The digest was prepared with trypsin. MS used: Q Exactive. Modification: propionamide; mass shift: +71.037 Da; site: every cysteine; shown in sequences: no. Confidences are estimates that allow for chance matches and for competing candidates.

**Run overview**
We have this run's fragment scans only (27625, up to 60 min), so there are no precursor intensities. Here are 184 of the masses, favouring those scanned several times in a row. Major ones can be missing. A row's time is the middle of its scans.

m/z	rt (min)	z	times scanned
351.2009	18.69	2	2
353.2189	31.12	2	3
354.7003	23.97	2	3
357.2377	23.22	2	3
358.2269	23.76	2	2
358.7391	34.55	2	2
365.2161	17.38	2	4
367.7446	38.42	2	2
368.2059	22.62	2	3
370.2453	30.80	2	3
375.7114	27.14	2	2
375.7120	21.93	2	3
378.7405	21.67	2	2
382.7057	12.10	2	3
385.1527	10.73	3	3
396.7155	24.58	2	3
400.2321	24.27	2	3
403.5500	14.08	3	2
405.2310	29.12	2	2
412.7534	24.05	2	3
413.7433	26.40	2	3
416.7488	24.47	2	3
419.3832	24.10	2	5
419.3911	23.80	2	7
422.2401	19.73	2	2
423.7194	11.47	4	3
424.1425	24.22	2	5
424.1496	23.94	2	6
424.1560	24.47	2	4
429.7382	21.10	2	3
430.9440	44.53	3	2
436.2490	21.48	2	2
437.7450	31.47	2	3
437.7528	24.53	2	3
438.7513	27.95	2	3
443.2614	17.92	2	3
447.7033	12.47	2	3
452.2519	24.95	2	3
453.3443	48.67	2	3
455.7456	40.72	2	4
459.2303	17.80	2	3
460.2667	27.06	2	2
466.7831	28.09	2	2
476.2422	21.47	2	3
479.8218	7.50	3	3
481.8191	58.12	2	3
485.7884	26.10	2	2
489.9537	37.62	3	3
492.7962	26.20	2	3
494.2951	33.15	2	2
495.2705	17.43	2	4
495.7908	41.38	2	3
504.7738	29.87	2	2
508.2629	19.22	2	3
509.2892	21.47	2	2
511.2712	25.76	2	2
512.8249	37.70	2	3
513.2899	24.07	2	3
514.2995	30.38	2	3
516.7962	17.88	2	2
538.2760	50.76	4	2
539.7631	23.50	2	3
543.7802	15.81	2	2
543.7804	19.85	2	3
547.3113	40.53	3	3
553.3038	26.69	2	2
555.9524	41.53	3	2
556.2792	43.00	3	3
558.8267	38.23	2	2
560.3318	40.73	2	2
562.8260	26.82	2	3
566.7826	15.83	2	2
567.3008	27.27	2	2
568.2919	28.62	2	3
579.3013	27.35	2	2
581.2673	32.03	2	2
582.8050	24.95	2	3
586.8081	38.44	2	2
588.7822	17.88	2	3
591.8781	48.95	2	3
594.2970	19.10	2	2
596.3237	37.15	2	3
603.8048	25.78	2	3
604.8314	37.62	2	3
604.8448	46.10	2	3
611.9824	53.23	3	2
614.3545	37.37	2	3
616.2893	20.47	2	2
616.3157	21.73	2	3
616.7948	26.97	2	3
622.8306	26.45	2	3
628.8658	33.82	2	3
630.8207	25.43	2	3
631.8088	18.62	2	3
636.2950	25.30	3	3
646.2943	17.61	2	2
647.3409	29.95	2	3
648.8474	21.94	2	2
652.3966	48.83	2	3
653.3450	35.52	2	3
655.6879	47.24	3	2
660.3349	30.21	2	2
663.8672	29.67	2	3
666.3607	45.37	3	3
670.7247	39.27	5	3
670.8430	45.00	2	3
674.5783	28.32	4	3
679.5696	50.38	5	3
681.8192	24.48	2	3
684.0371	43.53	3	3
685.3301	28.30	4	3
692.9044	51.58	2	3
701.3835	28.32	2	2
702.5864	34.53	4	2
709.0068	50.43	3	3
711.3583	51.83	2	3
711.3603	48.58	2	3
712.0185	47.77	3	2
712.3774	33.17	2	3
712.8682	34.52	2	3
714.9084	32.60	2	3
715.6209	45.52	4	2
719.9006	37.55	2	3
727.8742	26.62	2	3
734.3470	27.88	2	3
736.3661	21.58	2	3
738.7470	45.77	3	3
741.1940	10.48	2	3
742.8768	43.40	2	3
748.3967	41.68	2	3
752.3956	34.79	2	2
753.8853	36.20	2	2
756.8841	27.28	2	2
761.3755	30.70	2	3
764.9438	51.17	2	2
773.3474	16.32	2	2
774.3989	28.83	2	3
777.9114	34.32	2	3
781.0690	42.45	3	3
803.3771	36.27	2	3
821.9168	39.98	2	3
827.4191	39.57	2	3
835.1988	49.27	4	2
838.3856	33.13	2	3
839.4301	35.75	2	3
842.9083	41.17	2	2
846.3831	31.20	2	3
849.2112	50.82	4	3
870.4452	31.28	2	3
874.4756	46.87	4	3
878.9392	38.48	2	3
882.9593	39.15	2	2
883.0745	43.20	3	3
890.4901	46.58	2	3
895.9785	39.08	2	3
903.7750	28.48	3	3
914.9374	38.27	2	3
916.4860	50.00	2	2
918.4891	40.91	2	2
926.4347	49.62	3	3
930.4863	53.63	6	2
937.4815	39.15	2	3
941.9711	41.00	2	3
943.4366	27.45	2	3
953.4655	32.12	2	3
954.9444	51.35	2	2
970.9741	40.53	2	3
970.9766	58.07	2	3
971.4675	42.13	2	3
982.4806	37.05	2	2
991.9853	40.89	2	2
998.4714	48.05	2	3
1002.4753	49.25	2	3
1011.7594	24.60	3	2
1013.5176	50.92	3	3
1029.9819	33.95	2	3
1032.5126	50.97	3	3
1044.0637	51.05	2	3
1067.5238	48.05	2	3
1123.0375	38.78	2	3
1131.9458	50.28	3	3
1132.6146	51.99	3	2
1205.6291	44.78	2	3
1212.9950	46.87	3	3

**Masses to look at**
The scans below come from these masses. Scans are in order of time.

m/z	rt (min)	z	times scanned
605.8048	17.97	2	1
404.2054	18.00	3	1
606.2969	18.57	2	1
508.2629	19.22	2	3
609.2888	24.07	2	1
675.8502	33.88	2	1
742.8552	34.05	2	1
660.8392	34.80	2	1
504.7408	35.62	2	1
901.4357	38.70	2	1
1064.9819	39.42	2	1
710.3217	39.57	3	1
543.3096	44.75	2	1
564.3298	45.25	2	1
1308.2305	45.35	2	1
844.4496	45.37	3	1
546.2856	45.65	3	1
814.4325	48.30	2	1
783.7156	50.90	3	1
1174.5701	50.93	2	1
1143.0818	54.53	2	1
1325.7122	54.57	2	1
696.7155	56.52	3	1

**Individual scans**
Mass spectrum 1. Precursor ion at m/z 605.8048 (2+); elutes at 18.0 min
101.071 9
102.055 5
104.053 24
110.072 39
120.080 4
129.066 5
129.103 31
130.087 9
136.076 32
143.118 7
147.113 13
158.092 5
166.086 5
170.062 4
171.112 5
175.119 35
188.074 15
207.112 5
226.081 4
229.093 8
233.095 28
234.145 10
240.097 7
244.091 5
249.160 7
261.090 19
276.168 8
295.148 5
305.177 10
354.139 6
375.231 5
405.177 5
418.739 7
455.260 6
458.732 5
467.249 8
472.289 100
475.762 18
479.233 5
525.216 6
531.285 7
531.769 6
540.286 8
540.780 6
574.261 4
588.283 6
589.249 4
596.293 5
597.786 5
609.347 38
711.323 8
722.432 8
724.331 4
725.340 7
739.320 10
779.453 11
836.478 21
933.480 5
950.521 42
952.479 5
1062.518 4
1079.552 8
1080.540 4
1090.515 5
Fragment annotation:
mz,ion
175.119,y1 +R
276.168,y2 +T
375.231,y3 +V
472.289,y4 +P
609.347,y5 +H
305.177,y5++
722.432,y6 +L
779.453,y7 +G
836.478,y8 +G
418.739,y8++
950.521,y9 +N
475.762,y9++
1079.552,y10 +E
540.286,y10++
261.090,b2 +ME
739.320,b7
158.092,y1-NH3
455.260,y4-NH3
467.249,y9-NH3++
531.769,y10-NH3++
233.095,a2
711.323,a7
143.118,GL-CO internal
171.112,GL internal
226.081,EN-H2O internal
229.093,NGG internal
244.091,EN internal
102.055,imm(E)
104.053,imm(M)
110.072,imm(H)
Proposed peptides:
  MENGGLHPVTR	0.99

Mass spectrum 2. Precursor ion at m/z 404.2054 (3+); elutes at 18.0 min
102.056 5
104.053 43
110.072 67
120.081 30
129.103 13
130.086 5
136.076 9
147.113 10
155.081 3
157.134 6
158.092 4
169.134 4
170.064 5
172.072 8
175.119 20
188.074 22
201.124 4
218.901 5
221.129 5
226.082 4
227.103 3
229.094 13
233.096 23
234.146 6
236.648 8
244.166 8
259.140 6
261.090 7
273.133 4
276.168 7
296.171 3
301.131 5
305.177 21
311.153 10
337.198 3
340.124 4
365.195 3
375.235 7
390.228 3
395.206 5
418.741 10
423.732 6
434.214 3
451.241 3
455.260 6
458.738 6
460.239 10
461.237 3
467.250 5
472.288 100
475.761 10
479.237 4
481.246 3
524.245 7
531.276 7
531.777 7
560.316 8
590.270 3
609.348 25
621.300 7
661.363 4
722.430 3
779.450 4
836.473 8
The same neutral mass as scan 1, at another charge and at about the same time. Shared peaks include that scan's y4, y5, y5++, y6, y7, y8, y8++ and y9++.
Fragment annotation:
mz,ion
175.119,y1 +R
276.168,y2 +T
375.235,y3 +V
472.288,y4 +P
236.648,y4++
609.348,y5 +H
305.177,y5++
722.430,y6 +L
779.450,y7 +G
390.228,y7++
836.473,y8 +G
418.741,y8++
475.761,y9++ +N
261.090,b2 +ME
158.092,y1-NH3
259.140,y2-NH3
455.260,y4-NH3
296.171,y5-H2O++
467.250,y9-NH3++
531.276,y10-H2O++
233.096,a2
172.072,NG internal
201.124,VT internal
229.094,NGG internal
365.195,GGLH internal
102.056,imm(E)
104.053,imm(M)
110.072,imm(H)
531.777,y10-H2O++ M+1
Proposed peptides:
  MENGGLHPVTR	0.99

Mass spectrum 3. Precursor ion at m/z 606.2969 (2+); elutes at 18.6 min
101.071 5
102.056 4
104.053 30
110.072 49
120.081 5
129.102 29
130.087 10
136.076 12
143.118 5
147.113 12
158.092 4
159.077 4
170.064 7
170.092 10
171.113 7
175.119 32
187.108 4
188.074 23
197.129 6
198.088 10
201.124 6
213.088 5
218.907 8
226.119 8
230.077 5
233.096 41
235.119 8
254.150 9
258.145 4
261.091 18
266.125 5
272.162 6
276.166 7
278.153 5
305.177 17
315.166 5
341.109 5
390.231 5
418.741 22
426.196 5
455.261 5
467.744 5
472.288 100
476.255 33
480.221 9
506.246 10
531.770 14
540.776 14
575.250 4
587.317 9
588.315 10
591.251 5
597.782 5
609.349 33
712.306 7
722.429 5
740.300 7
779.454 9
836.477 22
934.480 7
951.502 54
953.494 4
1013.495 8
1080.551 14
Compared with scan 1, this peptide measures about 0.98 Da heavier. Shared peaks include scan 1's y2, y4, y5, y5++, y6, y7, y8 and y8++. Moved by the same mass, divided by the ion's charge: scan 1's b7 to 740.300, y9 to 951.502, y9++ to 476.255, y10 to 1080.551, y10++ to 540.776.
Fragment annotation:
mz,ion
175.119,y1 +R
276.166,y2 +T
472.288,y4 +PV
609.349,y5 +H
305.177,y5++
722.429,y6 +L
779.454,y7 +G
390.231,y7++
836.477,y8 +G
418.741,y8++
951.502,y9 +N[+0.9840]
476.255,y9++
1080.551,y10 +E
540.776,y10++
261.091,b2 +ME
740.300,b7
158.092,y1-NH3
455.261,y4-NH3
934.480,y9-NH3
467.744,y9-NH3++
531.770,y10-H2O++
233.096,a2
712.306,a7
597.782,parent-NH3++
143.118,GL-CO internal
171.113,GL internal
197.129,PV internal
201.124,VT internal
230.077,N[+0.9840]GG internal
235.119,HP internal
102.056,imm(E)
104.053,imm(M)
110.072,imm(H)
Proposed peptides:
  MEN[+0.9840]GGLHPVTR	0.99

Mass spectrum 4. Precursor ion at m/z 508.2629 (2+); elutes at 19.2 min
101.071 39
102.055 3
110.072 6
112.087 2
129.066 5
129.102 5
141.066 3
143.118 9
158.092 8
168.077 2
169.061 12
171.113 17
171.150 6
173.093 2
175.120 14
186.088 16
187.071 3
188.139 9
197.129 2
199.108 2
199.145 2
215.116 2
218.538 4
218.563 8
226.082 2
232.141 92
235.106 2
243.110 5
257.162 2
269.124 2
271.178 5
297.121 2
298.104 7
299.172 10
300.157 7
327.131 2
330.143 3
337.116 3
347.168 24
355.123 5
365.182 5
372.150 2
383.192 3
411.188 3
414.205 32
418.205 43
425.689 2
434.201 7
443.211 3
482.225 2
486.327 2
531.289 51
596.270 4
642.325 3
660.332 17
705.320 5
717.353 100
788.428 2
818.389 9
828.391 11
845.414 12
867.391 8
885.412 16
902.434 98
Fragment annotation:
mz,ion
175.120,y1 +R
232.141,y2 +G
347.168,y3 +D
418.205,y4 +A
531.289,y5 +L
660.332,y6 +E
717.353,y7 +G
845.414,y8 +Q
902.434,y9 +G
171.113,b2 +IG
299.172,b3 +Q
158.092,y1-NH3
215.116,y2-NH3
330.143,y3-NH3
642.325,y6-H2O
828.391,y8-NH3
414.205,y8-H2O++
885.412,y9-NH3
443.211,y9-NH3++
143.118,a2
271.178,a3
169.061,GE-H2O internal
186.088,GQ internal
187.071,GE internal
243.110,GQG internal
300.157,GEL internal
372.150,GQGE internal
101.071,imm(Q)
102.055,imm(E)
112.087,imm(R-NH3)
Proposed peptides:
  IGQGELADGR	0.99

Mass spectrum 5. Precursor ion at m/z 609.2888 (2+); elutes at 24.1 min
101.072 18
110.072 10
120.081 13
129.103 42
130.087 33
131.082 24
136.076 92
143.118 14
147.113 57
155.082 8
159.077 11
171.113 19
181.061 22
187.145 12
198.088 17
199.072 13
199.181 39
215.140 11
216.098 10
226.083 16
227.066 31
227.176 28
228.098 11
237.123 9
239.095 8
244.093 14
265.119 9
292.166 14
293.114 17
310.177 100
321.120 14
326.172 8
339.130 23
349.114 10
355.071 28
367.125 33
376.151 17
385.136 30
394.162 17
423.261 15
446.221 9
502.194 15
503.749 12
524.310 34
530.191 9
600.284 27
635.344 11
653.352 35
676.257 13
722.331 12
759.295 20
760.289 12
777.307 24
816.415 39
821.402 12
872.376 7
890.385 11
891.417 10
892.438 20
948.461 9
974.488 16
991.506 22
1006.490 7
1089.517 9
Fragment annotation:
mz,ion
147.113,y1 +K
310.177,y2 +Y
423.261,y3 +I
524.310,y4 +T
653.352,y5 +E
816.415,y6 +Y
974.488,y8 +GT
1089.517,y9 +D
244.093,b2 +QD
129.103,y1-H2O
130.087,y1-NH3
292.166,y2-H2O
635.344,y5-H2O
226.083,b2-H2O
227.066,b2-NH3
385.136,b4-NH3
676.257,b6-H2O
777.307,b7-H2O
890.385,b8-H2O
101.072,a1
216.098,a2
600.284,parent-H2O++
131.082,GT-CO internal
159.077,GT internal
187.145,TI-CO internal
215.140,TI internal
237.123,TY-CO internal
265.119,TY internal
293.114,YE internal
376.151,TYE-H2O internal
394.162,TYE internal
136.076,imm(Y)
Proposed peptides:
  QDGTYETIYK	0.99
Probably co-isolated: LIVAVNSDASTK, 2+, precursor 609.34. Ions: b2 227.176, y7 722.331, y8 821.402, y9 892.438, y10 991.506

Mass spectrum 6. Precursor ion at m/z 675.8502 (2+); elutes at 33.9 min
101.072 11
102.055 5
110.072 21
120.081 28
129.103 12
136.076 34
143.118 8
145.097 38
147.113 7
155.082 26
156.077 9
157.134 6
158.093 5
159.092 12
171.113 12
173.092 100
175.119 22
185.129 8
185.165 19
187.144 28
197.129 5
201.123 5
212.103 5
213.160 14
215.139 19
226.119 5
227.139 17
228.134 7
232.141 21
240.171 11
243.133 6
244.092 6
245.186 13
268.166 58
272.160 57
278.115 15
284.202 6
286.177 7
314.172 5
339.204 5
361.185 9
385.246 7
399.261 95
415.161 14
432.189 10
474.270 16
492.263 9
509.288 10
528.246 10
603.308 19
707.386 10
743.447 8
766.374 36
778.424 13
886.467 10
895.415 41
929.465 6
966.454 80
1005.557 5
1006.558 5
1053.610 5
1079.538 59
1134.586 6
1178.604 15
Fragment annotation:
mz,ion
175.119,y1 +R
232.141,y2 +G
361.185,y3 +E
474.270,y4 +L
603.308,y5 +E
766.374,y6 +Y
895.415,y7 +E
966.454,y8 +A
1079.538,y9 +L
1178.604,y10 +V
173.092,b2 +TA
272.160,b3 +V
385.246,b4 +L
158.093,y1-NH3
155.082,b2-H2O
145.097,a2
143.118,AV-CO internal
157.134,LA-CO internal
171.113,AV internal
185.129,LA internal
185.165,VL-CO internal
213.160,VL internal
215.139,EL-CO internal
243.133,EL internal
314.172,LAE internal
102.055,imm(E)
136.076,imm(Y)
Proposed peptides:
  TAVLAEYELEGR	0.99

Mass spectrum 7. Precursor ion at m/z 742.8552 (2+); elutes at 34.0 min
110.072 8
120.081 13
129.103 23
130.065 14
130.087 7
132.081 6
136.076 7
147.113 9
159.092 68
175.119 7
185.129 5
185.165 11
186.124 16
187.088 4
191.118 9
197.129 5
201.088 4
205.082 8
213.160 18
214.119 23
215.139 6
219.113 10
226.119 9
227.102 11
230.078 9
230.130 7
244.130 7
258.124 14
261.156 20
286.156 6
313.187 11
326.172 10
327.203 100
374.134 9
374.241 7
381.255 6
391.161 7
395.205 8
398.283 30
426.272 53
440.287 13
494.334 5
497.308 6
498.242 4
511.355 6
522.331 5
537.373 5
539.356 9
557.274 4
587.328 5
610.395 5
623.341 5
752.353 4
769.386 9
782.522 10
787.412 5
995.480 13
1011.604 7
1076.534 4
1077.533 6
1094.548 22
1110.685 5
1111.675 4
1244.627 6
Fragment annotation:
mz,ion
205.082,y2 +AD
391.161,y3 +W
230.078,b2 +ND
769.386,b7
995.480,b9 +PE
498.242,b9++
1094.548,b10 +V
752.353,b7-NH3
1076.534,b10-H2O
159.092,imm(W)
Proposed peptides:
  NDNKPLSPEVWAD	0.75

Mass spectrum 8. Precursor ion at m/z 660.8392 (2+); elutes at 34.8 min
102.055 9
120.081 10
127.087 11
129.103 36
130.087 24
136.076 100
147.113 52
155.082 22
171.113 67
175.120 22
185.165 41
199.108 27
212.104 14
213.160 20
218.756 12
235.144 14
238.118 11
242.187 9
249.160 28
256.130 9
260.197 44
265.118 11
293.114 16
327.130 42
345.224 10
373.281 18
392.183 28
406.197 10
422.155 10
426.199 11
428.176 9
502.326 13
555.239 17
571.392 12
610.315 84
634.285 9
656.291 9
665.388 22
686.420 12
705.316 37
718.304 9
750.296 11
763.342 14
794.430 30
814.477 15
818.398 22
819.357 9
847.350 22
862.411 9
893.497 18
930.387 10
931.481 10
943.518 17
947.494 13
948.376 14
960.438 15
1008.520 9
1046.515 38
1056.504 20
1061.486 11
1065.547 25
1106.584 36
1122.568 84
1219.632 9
Fragment annotation:
mz,ion
147.113,y1 +K
260.197,y2 +L
373.281,y3 +I
502.326,y4 +E
665.388,y5 +Y
794.430,y6 +E
893.497,y7 +V
1008.520,y8 +D
1065.547,y9 +G
1122.568,y10 +G
1219.632,y11 +P
610.315,y11++
199.108,b2 +TP
256.130,b3 +G
428.176,b5 +GD
656.291,b7 +VE
819.357,b8 +Y
1061.486,b10 +EI
129.103,y1-H2O
130.087,y1-NH3
242.187,y2-H2O
238.118,b3-H2O
930.387,b9-H2O
171.113,a2
127.087,PG-CO internal
155.082,PG internal
212.104,PGG internal
265.118,EY-CO internal
293.114,EY internal
327.130,PGGD internal
406.197,YEI internal
422.155,EYE internal
426.199,PGGDV internal
555.239,PGGDVE internal
102.055,imm(E)
136.076,imm(Y)
Proposed peptides:
  TPGGDVEYEILK	0.99
Probably co-isolated: YLDLIANEESR, 2+, precursor 661.83. Ions: y1 175.120, b3 392.183, y6 705.316, y7 818.398, y8 931.481, y9 1046.515

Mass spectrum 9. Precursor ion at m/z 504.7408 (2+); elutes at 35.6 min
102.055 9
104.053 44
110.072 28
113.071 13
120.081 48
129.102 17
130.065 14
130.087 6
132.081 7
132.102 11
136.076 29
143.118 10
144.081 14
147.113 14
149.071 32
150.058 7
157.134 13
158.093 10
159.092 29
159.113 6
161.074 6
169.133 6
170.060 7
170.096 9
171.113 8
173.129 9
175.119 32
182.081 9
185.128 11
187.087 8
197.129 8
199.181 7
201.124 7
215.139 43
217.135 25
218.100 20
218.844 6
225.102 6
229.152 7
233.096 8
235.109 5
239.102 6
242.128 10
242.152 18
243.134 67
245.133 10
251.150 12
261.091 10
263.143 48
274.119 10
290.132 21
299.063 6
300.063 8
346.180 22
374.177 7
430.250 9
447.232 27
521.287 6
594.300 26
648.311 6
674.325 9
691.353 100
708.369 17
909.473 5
Fragment annotation:
mz,ion
175.119,y1 +R
346.180,y3 +GN
447.232,y4 +T
594.300,y5 +F
691.353,y6 +P
158.093,y1-NH3
674.325,y6-NH3
290.132,a2
104.053,imm(M)
120.081,imm(F)
159.092,imm(W)
Proposed peptides:
  WMPFTGNR	0.99

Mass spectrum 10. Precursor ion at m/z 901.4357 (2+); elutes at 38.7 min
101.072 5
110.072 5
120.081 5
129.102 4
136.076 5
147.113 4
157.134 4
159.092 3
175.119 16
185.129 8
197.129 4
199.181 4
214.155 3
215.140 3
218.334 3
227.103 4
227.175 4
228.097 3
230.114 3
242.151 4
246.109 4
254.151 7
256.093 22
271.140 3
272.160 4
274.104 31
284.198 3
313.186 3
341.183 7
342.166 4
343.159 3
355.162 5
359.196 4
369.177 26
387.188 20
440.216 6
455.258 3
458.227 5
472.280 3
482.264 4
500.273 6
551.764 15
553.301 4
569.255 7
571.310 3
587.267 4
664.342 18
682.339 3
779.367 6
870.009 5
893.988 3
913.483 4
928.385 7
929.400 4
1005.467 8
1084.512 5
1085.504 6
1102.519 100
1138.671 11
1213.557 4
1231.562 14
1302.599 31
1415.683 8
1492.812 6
Fragment annotation:
mz,ion
175.119,y1 +R
664.342,y5
779.367,y6 +D
1005.467,y8 +PE
1102.519,y9 +P
551.764,y9++
1231.562,y10 +E
1302.599,y11 +A
1415.683,y12 +I
274.104,b3 +DGT
387.188,b4 +L
500.273,b5 +I
571.310,b6 +A
1084.512,y9-H2O
1213.557,y10-H2O
256.093,b3-H2O
369.177,b4-H2O
482.264,b5-H2O
553.301,b6-H2O
682.339,b7-H2O
246.109,a3
359.196,a4
472.280,a5
157.134,IA-CO internal
185.129,IA internal
197.129,TL-H2O internal
199.181,LI-CO internal
215.140,TL internal
227.103,EP internal
227.175,LI internal
254.151,GTL-H2O internal
272.160,GTL internal
343.159,QVD internal
101.072,imm(Q)
120.081,imm(F)
Proposed peptides:
  DGTLIAEPPEDFQVDR	0.99

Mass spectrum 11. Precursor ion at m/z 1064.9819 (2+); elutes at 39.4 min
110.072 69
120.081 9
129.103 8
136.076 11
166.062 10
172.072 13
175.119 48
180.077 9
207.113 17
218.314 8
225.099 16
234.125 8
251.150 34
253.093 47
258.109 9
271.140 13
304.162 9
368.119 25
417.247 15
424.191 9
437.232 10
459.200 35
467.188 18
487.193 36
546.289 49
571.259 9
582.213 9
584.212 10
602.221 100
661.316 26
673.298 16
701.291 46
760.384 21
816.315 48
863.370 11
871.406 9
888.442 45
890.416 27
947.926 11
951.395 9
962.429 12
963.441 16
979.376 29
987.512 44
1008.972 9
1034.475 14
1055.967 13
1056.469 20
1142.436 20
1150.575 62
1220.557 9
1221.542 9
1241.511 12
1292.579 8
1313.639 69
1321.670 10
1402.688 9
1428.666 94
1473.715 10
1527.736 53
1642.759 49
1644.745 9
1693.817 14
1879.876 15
Fragment annotation:
mz,ion
175.119,y1 +R
304.162,y2 +E
417.247,y3 +I
546.289,y4 +E
661.316,y5 +D
760.384,y6 +V
888.442,y7 +Q
987.512,y8 +V
1150.575,y9 +Y
1313.639,y10 +Y
1428.666,y11 +D
1527.736,y12 +V
1642.759,y13 +D
890.416,y14++ +H
947.926,y15++ +D
487.193,b4
602.221,b5 +D
701.291,b6 +V
816.315,b7 +D
979.376,b8 +Y
1142.436,b9 +Y
1241.511,b10 +V
584.212,b5-H2O
207.113,a2
459.200,a4
673.298,a6
1055.967,parent-H2O++
1056.469,parent-NH3++
225.099,DH-CO internal
253.093,DH internal
368.119,DHD internal
467.188,DHDV internal
110.072,imm(H)
120.081,imm(F)
136.076,imm(Y)
Proposed peptides:
  SFDHDVDYYVQVDEIER	0.99

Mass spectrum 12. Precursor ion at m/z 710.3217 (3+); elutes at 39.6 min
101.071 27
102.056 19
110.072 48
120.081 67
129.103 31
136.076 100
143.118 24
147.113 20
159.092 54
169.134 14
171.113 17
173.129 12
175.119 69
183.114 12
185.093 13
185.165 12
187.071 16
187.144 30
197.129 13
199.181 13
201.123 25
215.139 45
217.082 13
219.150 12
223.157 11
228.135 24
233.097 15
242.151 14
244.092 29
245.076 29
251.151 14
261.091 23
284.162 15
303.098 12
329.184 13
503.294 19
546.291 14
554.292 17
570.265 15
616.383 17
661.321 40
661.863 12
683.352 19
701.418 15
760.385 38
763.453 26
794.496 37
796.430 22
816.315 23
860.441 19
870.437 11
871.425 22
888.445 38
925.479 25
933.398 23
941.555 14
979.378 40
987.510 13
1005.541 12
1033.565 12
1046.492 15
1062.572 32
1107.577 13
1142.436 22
The same neutral mass as scan 11, at another charge and at about the same time. Recurring here: scan 11's b8, b9, y1, y4, y5, y6, y7 and y8.
Fragment annotation:
mz,ion
175.119,y1 +R
546.291,y4 +EIE
661.321,y5 +D
760.385,y6 +V
888.445,y7 +Q
987.510,y8 +V
816.315,b7
979.378,b8 +Y
1142.436,b9 +Y
870.437,y7-H2O
871.425,y7-NH3
101.071,imm(Q)
102.056,imm(E)
110.072,imm(H)
120.081,imm(F)
136.076,imm(Y)
Proposed peptides:
  SFDHDVDYYVQVDEIER	0.99

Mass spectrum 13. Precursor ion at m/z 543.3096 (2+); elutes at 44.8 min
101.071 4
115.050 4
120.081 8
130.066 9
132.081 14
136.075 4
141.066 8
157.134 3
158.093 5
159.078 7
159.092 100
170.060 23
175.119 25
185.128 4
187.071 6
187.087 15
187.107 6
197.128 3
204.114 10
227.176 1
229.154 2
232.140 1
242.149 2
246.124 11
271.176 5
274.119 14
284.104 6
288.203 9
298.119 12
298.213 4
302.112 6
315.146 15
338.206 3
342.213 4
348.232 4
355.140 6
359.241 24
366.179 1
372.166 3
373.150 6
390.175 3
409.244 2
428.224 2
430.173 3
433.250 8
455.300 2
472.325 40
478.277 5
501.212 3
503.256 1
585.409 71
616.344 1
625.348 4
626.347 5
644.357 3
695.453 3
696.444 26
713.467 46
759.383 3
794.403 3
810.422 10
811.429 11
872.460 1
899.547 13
Fragment annotation:
mz,ion
175.119,y1 +R
288.203,y2 +I
359.241,y3 +A
472.325,y4 +L
585.409,y5 +L
713.467,y6 +Q
899.547,y7 +W
187.071,b2 +AD
373.150,b3 +W
501.212,b4 +Q
158.093,y1-NH3
271.176,y2-NH3
342.213,y3-NH3
455.300,y4-NH3
696.444,y6-NH3
355.140,b3-H2O
159.078,a2
157.134,LA-CO internal
185.128,LA internal
227.176,LL internal
242.149,QL internal
274.119,DW-CO internal
298.213,LLA internal
302.112,DW internal
315.146,WQ internal
430.173,DWQ internal
101.071,imm(Q)
159.092,imm(W)
Proposed peptides:
  ADWQLLAIR	0.99

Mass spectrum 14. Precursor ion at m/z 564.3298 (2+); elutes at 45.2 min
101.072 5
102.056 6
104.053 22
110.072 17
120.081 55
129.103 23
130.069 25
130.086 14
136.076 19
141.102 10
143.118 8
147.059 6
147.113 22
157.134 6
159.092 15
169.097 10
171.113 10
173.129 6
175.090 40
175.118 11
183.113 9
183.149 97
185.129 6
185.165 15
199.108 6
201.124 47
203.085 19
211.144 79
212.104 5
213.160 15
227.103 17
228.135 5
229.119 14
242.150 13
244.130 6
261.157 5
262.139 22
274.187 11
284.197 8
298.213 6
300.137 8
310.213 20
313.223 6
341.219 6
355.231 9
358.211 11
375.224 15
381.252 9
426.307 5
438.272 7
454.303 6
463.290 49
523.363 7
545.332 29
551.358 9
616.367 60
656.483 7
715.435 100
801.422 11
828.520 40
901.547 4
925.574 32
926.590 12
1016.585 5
Fragment annotation:
mz,ion
147.113,y1 +K
262.139,y2 +D
375.224,y3 +L
545.332,y5 +GL
616.367,y6 +A
715.435,y7 +V
828.520,y8 +L
925.574,y9 +P
463.290,y9++
203.085,b2 +MA
300.137,b3 +P
129.103,y1-H2O
130.086,y1-NH3
244.130,y2-H2O
175.090,a2
228.135,VAG internal
242.150,AGL internal
284.197,LVA internal
310.213,PLV internal
341.219,LVAG internal
381.252,APLV internal
438.272,PLVAG internal
551.358,PLVAGL internal
104.053,imm(M)
Proposed peptides:
  MAPLVAGLLDK	0.99

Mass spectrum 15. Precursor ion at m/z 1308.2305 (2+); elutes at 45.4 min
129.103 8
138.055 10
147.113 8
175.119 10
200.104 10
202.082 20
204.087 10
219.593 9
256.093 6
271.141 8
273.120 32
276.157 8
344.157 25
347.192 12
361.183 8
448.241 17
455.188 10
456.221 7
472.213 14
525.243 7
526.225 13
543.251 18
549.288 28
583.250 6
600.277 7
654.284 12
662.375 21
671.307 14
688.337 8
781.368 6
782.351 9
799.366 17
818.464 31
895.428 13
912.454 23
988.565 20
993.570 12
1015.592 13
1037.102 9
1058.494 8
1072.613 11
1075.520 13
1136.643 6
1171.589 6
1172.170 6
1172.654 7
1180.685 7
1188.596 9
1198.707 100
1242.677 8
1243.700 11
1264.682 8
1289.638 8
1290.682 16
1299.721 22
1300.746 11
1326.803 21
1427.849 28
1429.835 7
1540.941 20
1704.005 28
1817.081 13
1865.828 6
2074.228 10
Fragment annotation:
mz,ion
147.113,y1 +K
276.157,y2 +E
347.192,y3 +A
448.241,y4 +T
549.288,y5 +T
662.375,y6 +L
818.464,y8 +GV
988.565,y10 +GI
1198.707,y12 +PL
1326.803,y13 +K
1427.849,y14 +T
1540.941,y15 +L
1704.005,y16 +Y
1817.081,y17 +L
1037.102,y20++ +GAQ
1072.613,y21++ +A
1136.643,y22++ +Q
1172.170,y23++ +A
202.082,b2 +NS
273.120,b3 +A
344.157,b4 +A
472.213,b5 +Q
543.251,b6 +A
600.277,b7 +G
671.307,b8 +A
799.366,b9 +Q
912.454,b10 +L
1075.520,b11 +Y
1188.596,b12 +L
1289.638,b13 +T
129.103,y1-H2O
1180.685,y12-H2O
1242.677,y25-NH3++
256.093,b3-NH3
455.188,b5-NH3
525.243,b6-H2O
526.225,b6-NH3
583.250,b7-NH3
654.284,b8-NH3
781.368,b9-H2O
782.351,b9-NH3
895.428,b10-NH3
1058.494,b11-NH3
1171.589,b12-NH3
1299.721,parent-NH3++
200.104,AQ internal
271.141,AAQ internal
Proposed peptides:
  NSAAQAGAQLYLTKPLGIGVLTTAEK	0.99

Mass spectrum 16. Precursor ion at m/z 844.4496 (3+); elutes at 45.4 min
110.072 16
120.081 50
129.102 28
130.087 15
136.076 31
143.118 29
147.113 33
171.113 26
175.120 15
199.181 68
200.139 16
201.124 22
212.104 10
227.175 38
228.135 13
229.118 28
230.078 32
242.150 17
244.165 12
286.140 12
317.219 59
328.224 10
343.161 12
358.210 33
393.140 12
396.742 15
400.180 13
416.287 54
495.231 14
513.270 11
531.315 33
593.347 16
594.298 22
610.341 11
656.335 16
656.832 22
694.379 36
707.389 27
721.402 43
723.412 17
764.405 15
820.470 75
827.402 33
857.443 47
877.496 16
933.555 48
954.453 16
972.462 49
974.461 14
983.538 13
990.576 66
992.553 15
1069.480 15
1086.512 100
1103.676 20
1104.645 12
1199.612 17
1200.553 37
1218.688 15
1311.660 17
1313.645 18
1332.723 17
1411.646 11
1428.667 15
Fragment annotation:
mz,ion
147.113,y1 +K
317.219,y3 +GL
416.287,y4 +V
531.315,y5 +D
694.379,y6 +Y
857.443,y7 +Y
972.462,y8 +D
1086.512,y9 +N
1313.645,y11 +NL
1428.667,y12 +D
227.175,b2 +LL
328.224,b3 +T
593.347,b6 +AGH
721.402,b7 +Q
820.470,b8 +V
933.555,b9 +I
990.576,b10 +G
1218.688,b12 +ID
1332.723,b13 +N
723.412,b14++ +L
129.102,y1-H2O
130.087,y1-NH3
954.453,y8-H2O
1069.480,y9-NH3
1411.646,y12-NH3
199.181,a2
143.118,IG-CO internal
171.113,IG internal
200.139,QV-CO internal
201.124,ID-CO internal
228.135,QV internal
229.118,ID internal
230.078,DN internal
286.140,GID internal
343.161,IDN internal
393.140,NDY internal
110.072,imm(H)
136.076,imm(Y)
Proposed peptides:
  LLTAGHQVIGIDNLNDYYDVGLK	0.90

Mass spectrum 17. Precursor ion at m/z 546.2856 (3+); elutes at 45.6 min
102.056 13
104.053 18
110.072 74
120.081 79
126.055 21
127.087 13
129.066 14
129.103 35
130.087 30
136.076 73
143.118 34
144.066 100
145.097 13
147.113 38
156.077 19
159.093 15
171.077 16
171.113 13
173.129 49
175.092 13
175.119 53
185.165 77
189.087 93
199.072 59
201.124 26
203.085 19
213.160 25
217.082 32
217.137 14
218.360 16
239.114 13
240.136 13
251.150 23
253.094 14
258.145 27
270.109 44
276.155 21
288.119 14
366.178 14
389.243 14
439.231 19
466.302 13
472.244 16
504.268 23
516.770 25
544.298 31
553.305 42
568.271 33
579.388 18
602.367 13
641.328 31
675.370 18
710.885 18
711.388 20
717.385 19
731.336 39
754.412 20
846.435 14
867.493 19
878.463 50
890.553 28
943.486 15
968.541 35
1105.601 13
Fragment annotation:
mz,ion
147.113,y1 +K
276.155,y2 +E
389.243,y3 +I
504.268,y4 +D
641.328,y5 +H
754.412,y6 +L
867.493,y7 +L
968.541,y8 +T
1105.601,y9 +H
553.305,y9++
675.370,y11++ +ML
710.885,y12++ +A
217.082,b2 +DT
288.119,b3 +A
129.103,y1-H2O
130.087,y1-NH3
258.145,y2-H2O
544.298,y9-H2O++
199.072,b2-H2O
270.109,b3-H2O
189.087,a2
366.178,LHD internal
102.056,imm(E)
104.053,imm(M)
110.072,imm(H)
711.388,y12++ M+1
Proposed peptides:
  DTAMLHTLLHDIEK	0.99
Probably co-isolated: IPLVGVIPEDQSVLR, 3+, precursor 545.66. Ions: y1 175.119, b6 579.388, y5 602.367, y6 717.385, y7 846.435, y8 943.486

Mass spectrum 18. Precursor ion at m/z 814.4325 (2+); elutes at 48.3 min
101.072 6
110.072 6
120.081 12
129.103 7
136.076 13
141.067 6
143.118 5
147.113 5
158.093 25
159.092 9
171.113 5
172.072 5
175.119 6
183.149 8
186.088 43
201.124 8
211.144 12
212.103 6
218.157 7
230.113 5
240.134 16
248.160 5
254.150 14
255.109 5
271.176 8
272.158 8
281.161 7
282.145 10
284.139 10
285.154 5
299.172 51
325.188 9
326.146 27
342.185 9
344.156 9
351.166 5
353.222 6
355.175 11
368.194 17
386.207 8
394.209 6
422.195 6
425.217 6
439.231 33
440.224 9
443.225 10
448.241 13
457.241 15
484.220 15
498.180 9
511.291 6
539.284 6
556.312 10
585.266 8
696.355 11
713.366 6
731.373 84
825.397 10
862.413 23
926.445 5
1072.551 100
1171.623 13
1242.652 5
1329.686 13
Fragment annotation:
mz,ion
147.113,y1 +K
248.160,y2 +T
448.241,y4 +AE
731.373,y6 +PW
862.413,y7 +M
1072.551,y9 +PI
1171.623,y10 +V
1242.652,y11 +A
1329.686,y12 +S
186.088,b2 +NA
299.172,b3 +L
386.207,b4 +S
457.241,b5 +A
556.312,b6 +V
129.103,y1-H2O
713.366,y6-H2O
281.161,b3-H2O
282.145,b3-NH3
368.194,b4-H2O
439.231,b5-H2O
539.284,b6-NH3
158.093,a2
271.176,a3
143.118,AV-CO internal
171.113,AV internal
183.149,PI-CO internal
201.124,LS internal
211.144,PI internal
254.150,ALS-H2O internal
272.158,ALS internal
284.139,PW internal
342.185,PIM internal
355.175,PWA internal
484.220,PWAE internal
585.266,PWAET internal
696.355,PIMPWA internal
159.092,imm(W)
Proposed peptides:
  NALSAVPIMPWAETK	0.99

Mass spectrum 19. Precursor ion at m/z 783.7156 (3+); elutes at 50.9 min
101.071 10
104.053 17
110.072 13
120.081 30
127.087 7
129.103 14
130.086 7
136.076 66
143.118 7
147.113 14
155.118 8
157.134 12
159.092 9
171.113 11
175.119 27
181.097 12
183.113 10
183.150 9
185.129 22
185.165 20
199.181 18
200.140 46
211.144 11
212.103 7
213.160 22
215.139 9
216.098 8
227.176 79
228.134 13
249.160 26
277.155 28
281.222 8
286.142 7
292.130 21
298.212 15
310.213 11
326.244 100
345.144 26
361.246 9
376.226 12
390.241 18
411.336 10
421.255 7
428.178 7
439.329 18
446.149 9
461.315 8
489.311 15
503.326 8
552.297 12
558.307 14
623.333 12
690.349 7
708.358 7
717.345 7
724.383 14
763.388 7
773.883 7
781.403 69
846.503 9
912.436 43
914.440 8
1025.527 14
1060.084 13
Fragment annotation:
mz,ion
175.119,y1 +R
421.255,y3 +FV
552.297,y4 +M
623.333,y5 +A
724.383,y6 +T
781.403,y7 +G
912.436,y8 +M
1025.527,y9 +L
292.130,b2 +YQ
708.358,b6
763.388,y7-H2O
690.349,b6-H2O
101.071,imm(Q)
104.053,imm(M)
120.081,imm(F)
136.076,imm(Y)
Proposed peptides:
  YQTTTIVNTDDALMGTAMFVR with an M+1 precursor	0.95

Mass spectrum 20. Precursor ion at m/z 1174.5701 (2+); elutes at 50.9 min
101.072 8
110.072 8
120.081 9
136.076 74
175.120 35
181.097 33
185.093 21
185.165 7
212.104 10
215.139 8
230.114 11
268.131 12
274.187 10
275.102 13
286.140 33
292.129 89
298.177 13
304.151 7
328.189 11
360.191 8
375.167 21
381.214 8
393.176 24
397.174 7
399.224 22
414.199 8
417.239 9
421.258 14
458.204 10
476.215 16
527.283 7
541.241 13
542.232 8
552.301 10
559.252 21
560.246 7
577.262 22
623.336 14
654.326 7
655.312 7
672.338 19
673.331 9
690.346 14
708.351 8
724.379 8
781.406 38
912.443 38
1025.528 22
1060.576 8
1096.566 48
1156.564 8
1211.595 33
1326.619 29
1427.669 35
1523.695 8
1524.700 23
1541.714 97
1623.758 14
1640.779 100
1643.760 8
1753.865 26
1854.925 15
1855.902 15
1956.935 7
Fragment annotation:
mz,ion
175.120,y1 +R
274.187,y2 +V
421.258,y3 +F
552.301,y4 +M
623.336,y5 +A
724.379,y6 +T
781.406,y7 +G
912.443,y8 +M
1025.528,y9 +L
1096.566,y10 +A
1211.595,y11 +D
1326.619,y12 +D
1427.669,y13 +T
1541.714,y14 +N
1640.779,y15 +V
1753.865,y16 +I
1854.925,y17 +T
292.129,b2 +YQ
393.176,b3 +T
708.351,b6 +TTI
1523.695,y14-H2O
1524.700,y14-NH3
1623.758,y15-NH3
275.102,b2-NH3
375.167,b3-H2O
476.215,b4-H2O
577.262,b5-H2O
690.346,b6-H2O
212.104,QT-H2O internal
215.139,TI internal
230.114,QT internal
286.140,TTT-H2O internal
304.151,TTT internal
101.072,imm(Q)
120.081,imm(F)
136.076,imm(Y)
Proposed peptides:
  YQTTTIVNTDDALMGTAMFVR	0.99

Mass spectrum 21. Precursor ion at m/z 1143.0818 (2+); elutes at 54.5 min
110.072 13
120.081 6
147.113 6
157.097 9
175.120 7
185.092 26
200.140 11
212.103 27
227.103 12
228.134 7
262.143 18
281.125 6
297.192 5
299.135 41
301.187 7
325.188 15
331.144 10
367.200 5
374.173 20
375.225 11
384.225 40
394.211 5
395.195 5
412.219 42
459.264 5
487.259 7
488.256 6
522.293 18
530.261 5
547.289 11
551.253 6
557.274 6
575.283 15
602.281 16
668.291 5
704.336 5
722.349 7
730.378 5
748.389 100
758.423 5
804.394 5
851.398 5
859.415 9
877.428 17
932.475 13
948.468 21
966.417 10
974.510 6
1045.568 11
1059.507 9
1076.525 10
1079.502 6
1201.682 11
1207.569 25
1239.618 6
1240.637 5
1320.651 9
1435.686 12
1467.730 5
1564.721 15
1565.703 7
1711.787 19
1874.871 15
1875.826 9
Fragment annotation:
mz,ion
175.120,y1 +R
804.394,y6
974.510,y8 +GL
1239.618,y10 +HQ
1467.730,y12 +LD
331.144,b3 +MAQ
110.072,imm(H)
Proposed peptides:
  MAQIMEILDHQGLWQLDSR with an M+1 precursor	0.45
  EGITNKFSSSSTRASELNISR with an M+1 precursor	0.10

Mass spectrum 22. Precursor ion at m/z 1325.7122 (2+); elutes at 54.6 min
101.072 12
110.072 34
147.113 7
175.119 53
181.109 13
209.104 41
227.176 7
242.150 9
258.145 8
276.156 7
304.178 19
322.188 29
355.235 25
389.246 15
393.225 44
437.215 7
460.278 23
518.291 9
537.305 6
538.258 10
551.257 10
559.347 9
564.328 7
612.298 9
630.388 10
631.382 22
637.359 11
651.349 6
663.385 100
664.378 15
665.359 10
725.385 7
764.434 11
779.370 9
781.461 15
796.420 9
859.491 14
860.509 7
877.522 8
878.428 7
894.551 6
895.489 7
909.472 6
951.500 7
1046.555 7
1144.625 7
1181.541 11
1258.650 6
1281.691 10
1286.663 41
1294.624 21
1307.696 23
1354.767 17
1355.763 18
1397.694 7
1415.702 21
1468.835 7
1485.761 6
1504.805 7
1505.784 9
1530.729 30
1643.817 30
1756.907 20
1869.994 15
Fragment annotation:
mz,ion
175.119,y1 +R
389.246,y3 +TL
518.291,y4 +E
631.382,y5 +I
859.491,y7 +LD
1286.663,y11
1415.702,y12 +E
1530.729,y13 +D
1643.817,y14 +L
1756.907,y15 +L
1869.994,y16 +L
227.176,b2 +LL
355.235,b3 +Q
781.461,b8
894.551,b9 +L
1397.694,y12-H2O
664.378,b7-H2O
665.359,b7-NH3
764.434,b8-NH3
877.522,b9-NH3
101.072,imm(Q)
Proposed peptides:
  LLQVGGNVLLLDEPTNDLDIETLR	0.90

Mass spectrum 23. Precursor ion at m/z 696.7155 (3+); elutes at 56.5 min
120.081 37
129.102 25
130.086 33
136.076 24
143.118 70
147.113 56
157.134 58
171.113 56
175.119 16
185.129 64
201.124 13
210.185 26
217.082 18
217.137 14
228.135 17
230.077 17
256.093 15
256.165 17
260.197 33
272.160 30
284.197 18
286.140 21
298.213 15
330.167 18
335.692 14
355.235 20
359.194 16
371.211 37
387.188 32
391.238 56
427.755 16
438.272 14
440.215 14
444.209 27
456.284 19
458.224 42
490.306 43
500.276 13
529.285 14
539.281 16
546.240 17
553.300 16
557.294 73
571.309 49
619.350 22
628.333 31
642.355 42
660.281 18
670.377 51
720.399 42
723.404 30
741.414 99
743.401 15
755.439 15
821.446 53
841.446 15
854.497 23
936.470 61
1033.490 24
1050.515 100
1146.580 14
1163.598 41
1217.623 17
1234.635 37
Fragment annotation:
mz,ion
147.113,y1 +K
260.197,y2 +I
391.238,y3 +M
490.306,y4 +V
619.350,y5 +E
720.399,y6 +T
821.446,y7 +T
936.470,y8 +D
1050.515,y9 +N
1163.598,y10 +L
1234.635,y11 +A
171.113,b2 +VA
286.140,b3 +D
387.188,b4 +T
444.209,b5 +G
557.294,b6 +I
670.377,b7 +I
741.414,b8 +A
854.497,b9 +I
129.102,y1-H2O
130.086,y1-NH3
1033.490,y9-NH3
1146.580,y10-NH3
539.281,b6-H2O
723.404,b8-H2O
143.118,a2
359.194,a4
157.134,IA-CO internal
185.129,IA internal
217.082,DT internal
228.135,LN internal
230.077,ND internal
256.165,AIA internal
272.160,TGI internal
284.197,GII internal
298.213,IIA internal
330.167,TEV internal
355.235,GIIA internal
Proposed peptides:
  VADTGIIAIALNDTTEVMIK	0.99

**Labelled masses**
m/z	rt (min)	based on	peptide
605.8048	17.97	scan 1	MENGGLHPVTR
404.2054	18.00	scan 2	MENGGLHPVTR
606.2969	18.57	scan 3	MEN[+0.9840]GGLHPVTR
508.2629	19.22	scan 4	IGQGELADGR
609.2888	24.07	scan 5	QDGTYETIYK
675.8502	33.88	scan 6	TAVLAEYELEGR
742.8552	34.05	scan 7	NDNKPLSPEVWAD (uncertain)
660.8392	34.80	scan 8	TPGGDVEYEILK
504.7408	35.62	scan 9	WMPFTGNR
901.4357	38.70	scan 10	DGTLIAEPPEDFQVDR
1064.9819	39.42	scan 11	SFDHDVDYYVQVDEIER
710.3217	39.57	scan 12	SFDHDVDYYVQVDEIER
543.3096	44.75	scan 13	ADWQLLAIR
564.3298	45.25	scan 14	MAPLVAGLLDK
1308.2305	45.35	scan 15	NSAAQAGAQLYLTKPLGIGVLTTAEK
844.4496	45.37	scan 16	LLTAGHQVIGIDNLNDYYDVGLK
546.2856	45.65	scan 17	DTAMLHTLLHDIEK
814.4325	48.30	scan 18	NALSAVPIMPWAETK
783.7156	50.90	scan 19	YQTTTIVNTDDALMGTAMFVR with an M+1 precursor
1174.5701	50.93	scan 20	YQTTTIVNTDDALMGTAMFVR
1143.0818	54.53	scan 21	MAQIMEILDHQGLWQLDSR with an M+1 precursor (only a guess)
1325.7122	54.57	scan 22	LLQVGGNVLLLDEPTNDLDIETLR
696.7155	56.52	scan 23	VADTGIIAIALNDTTEVMIK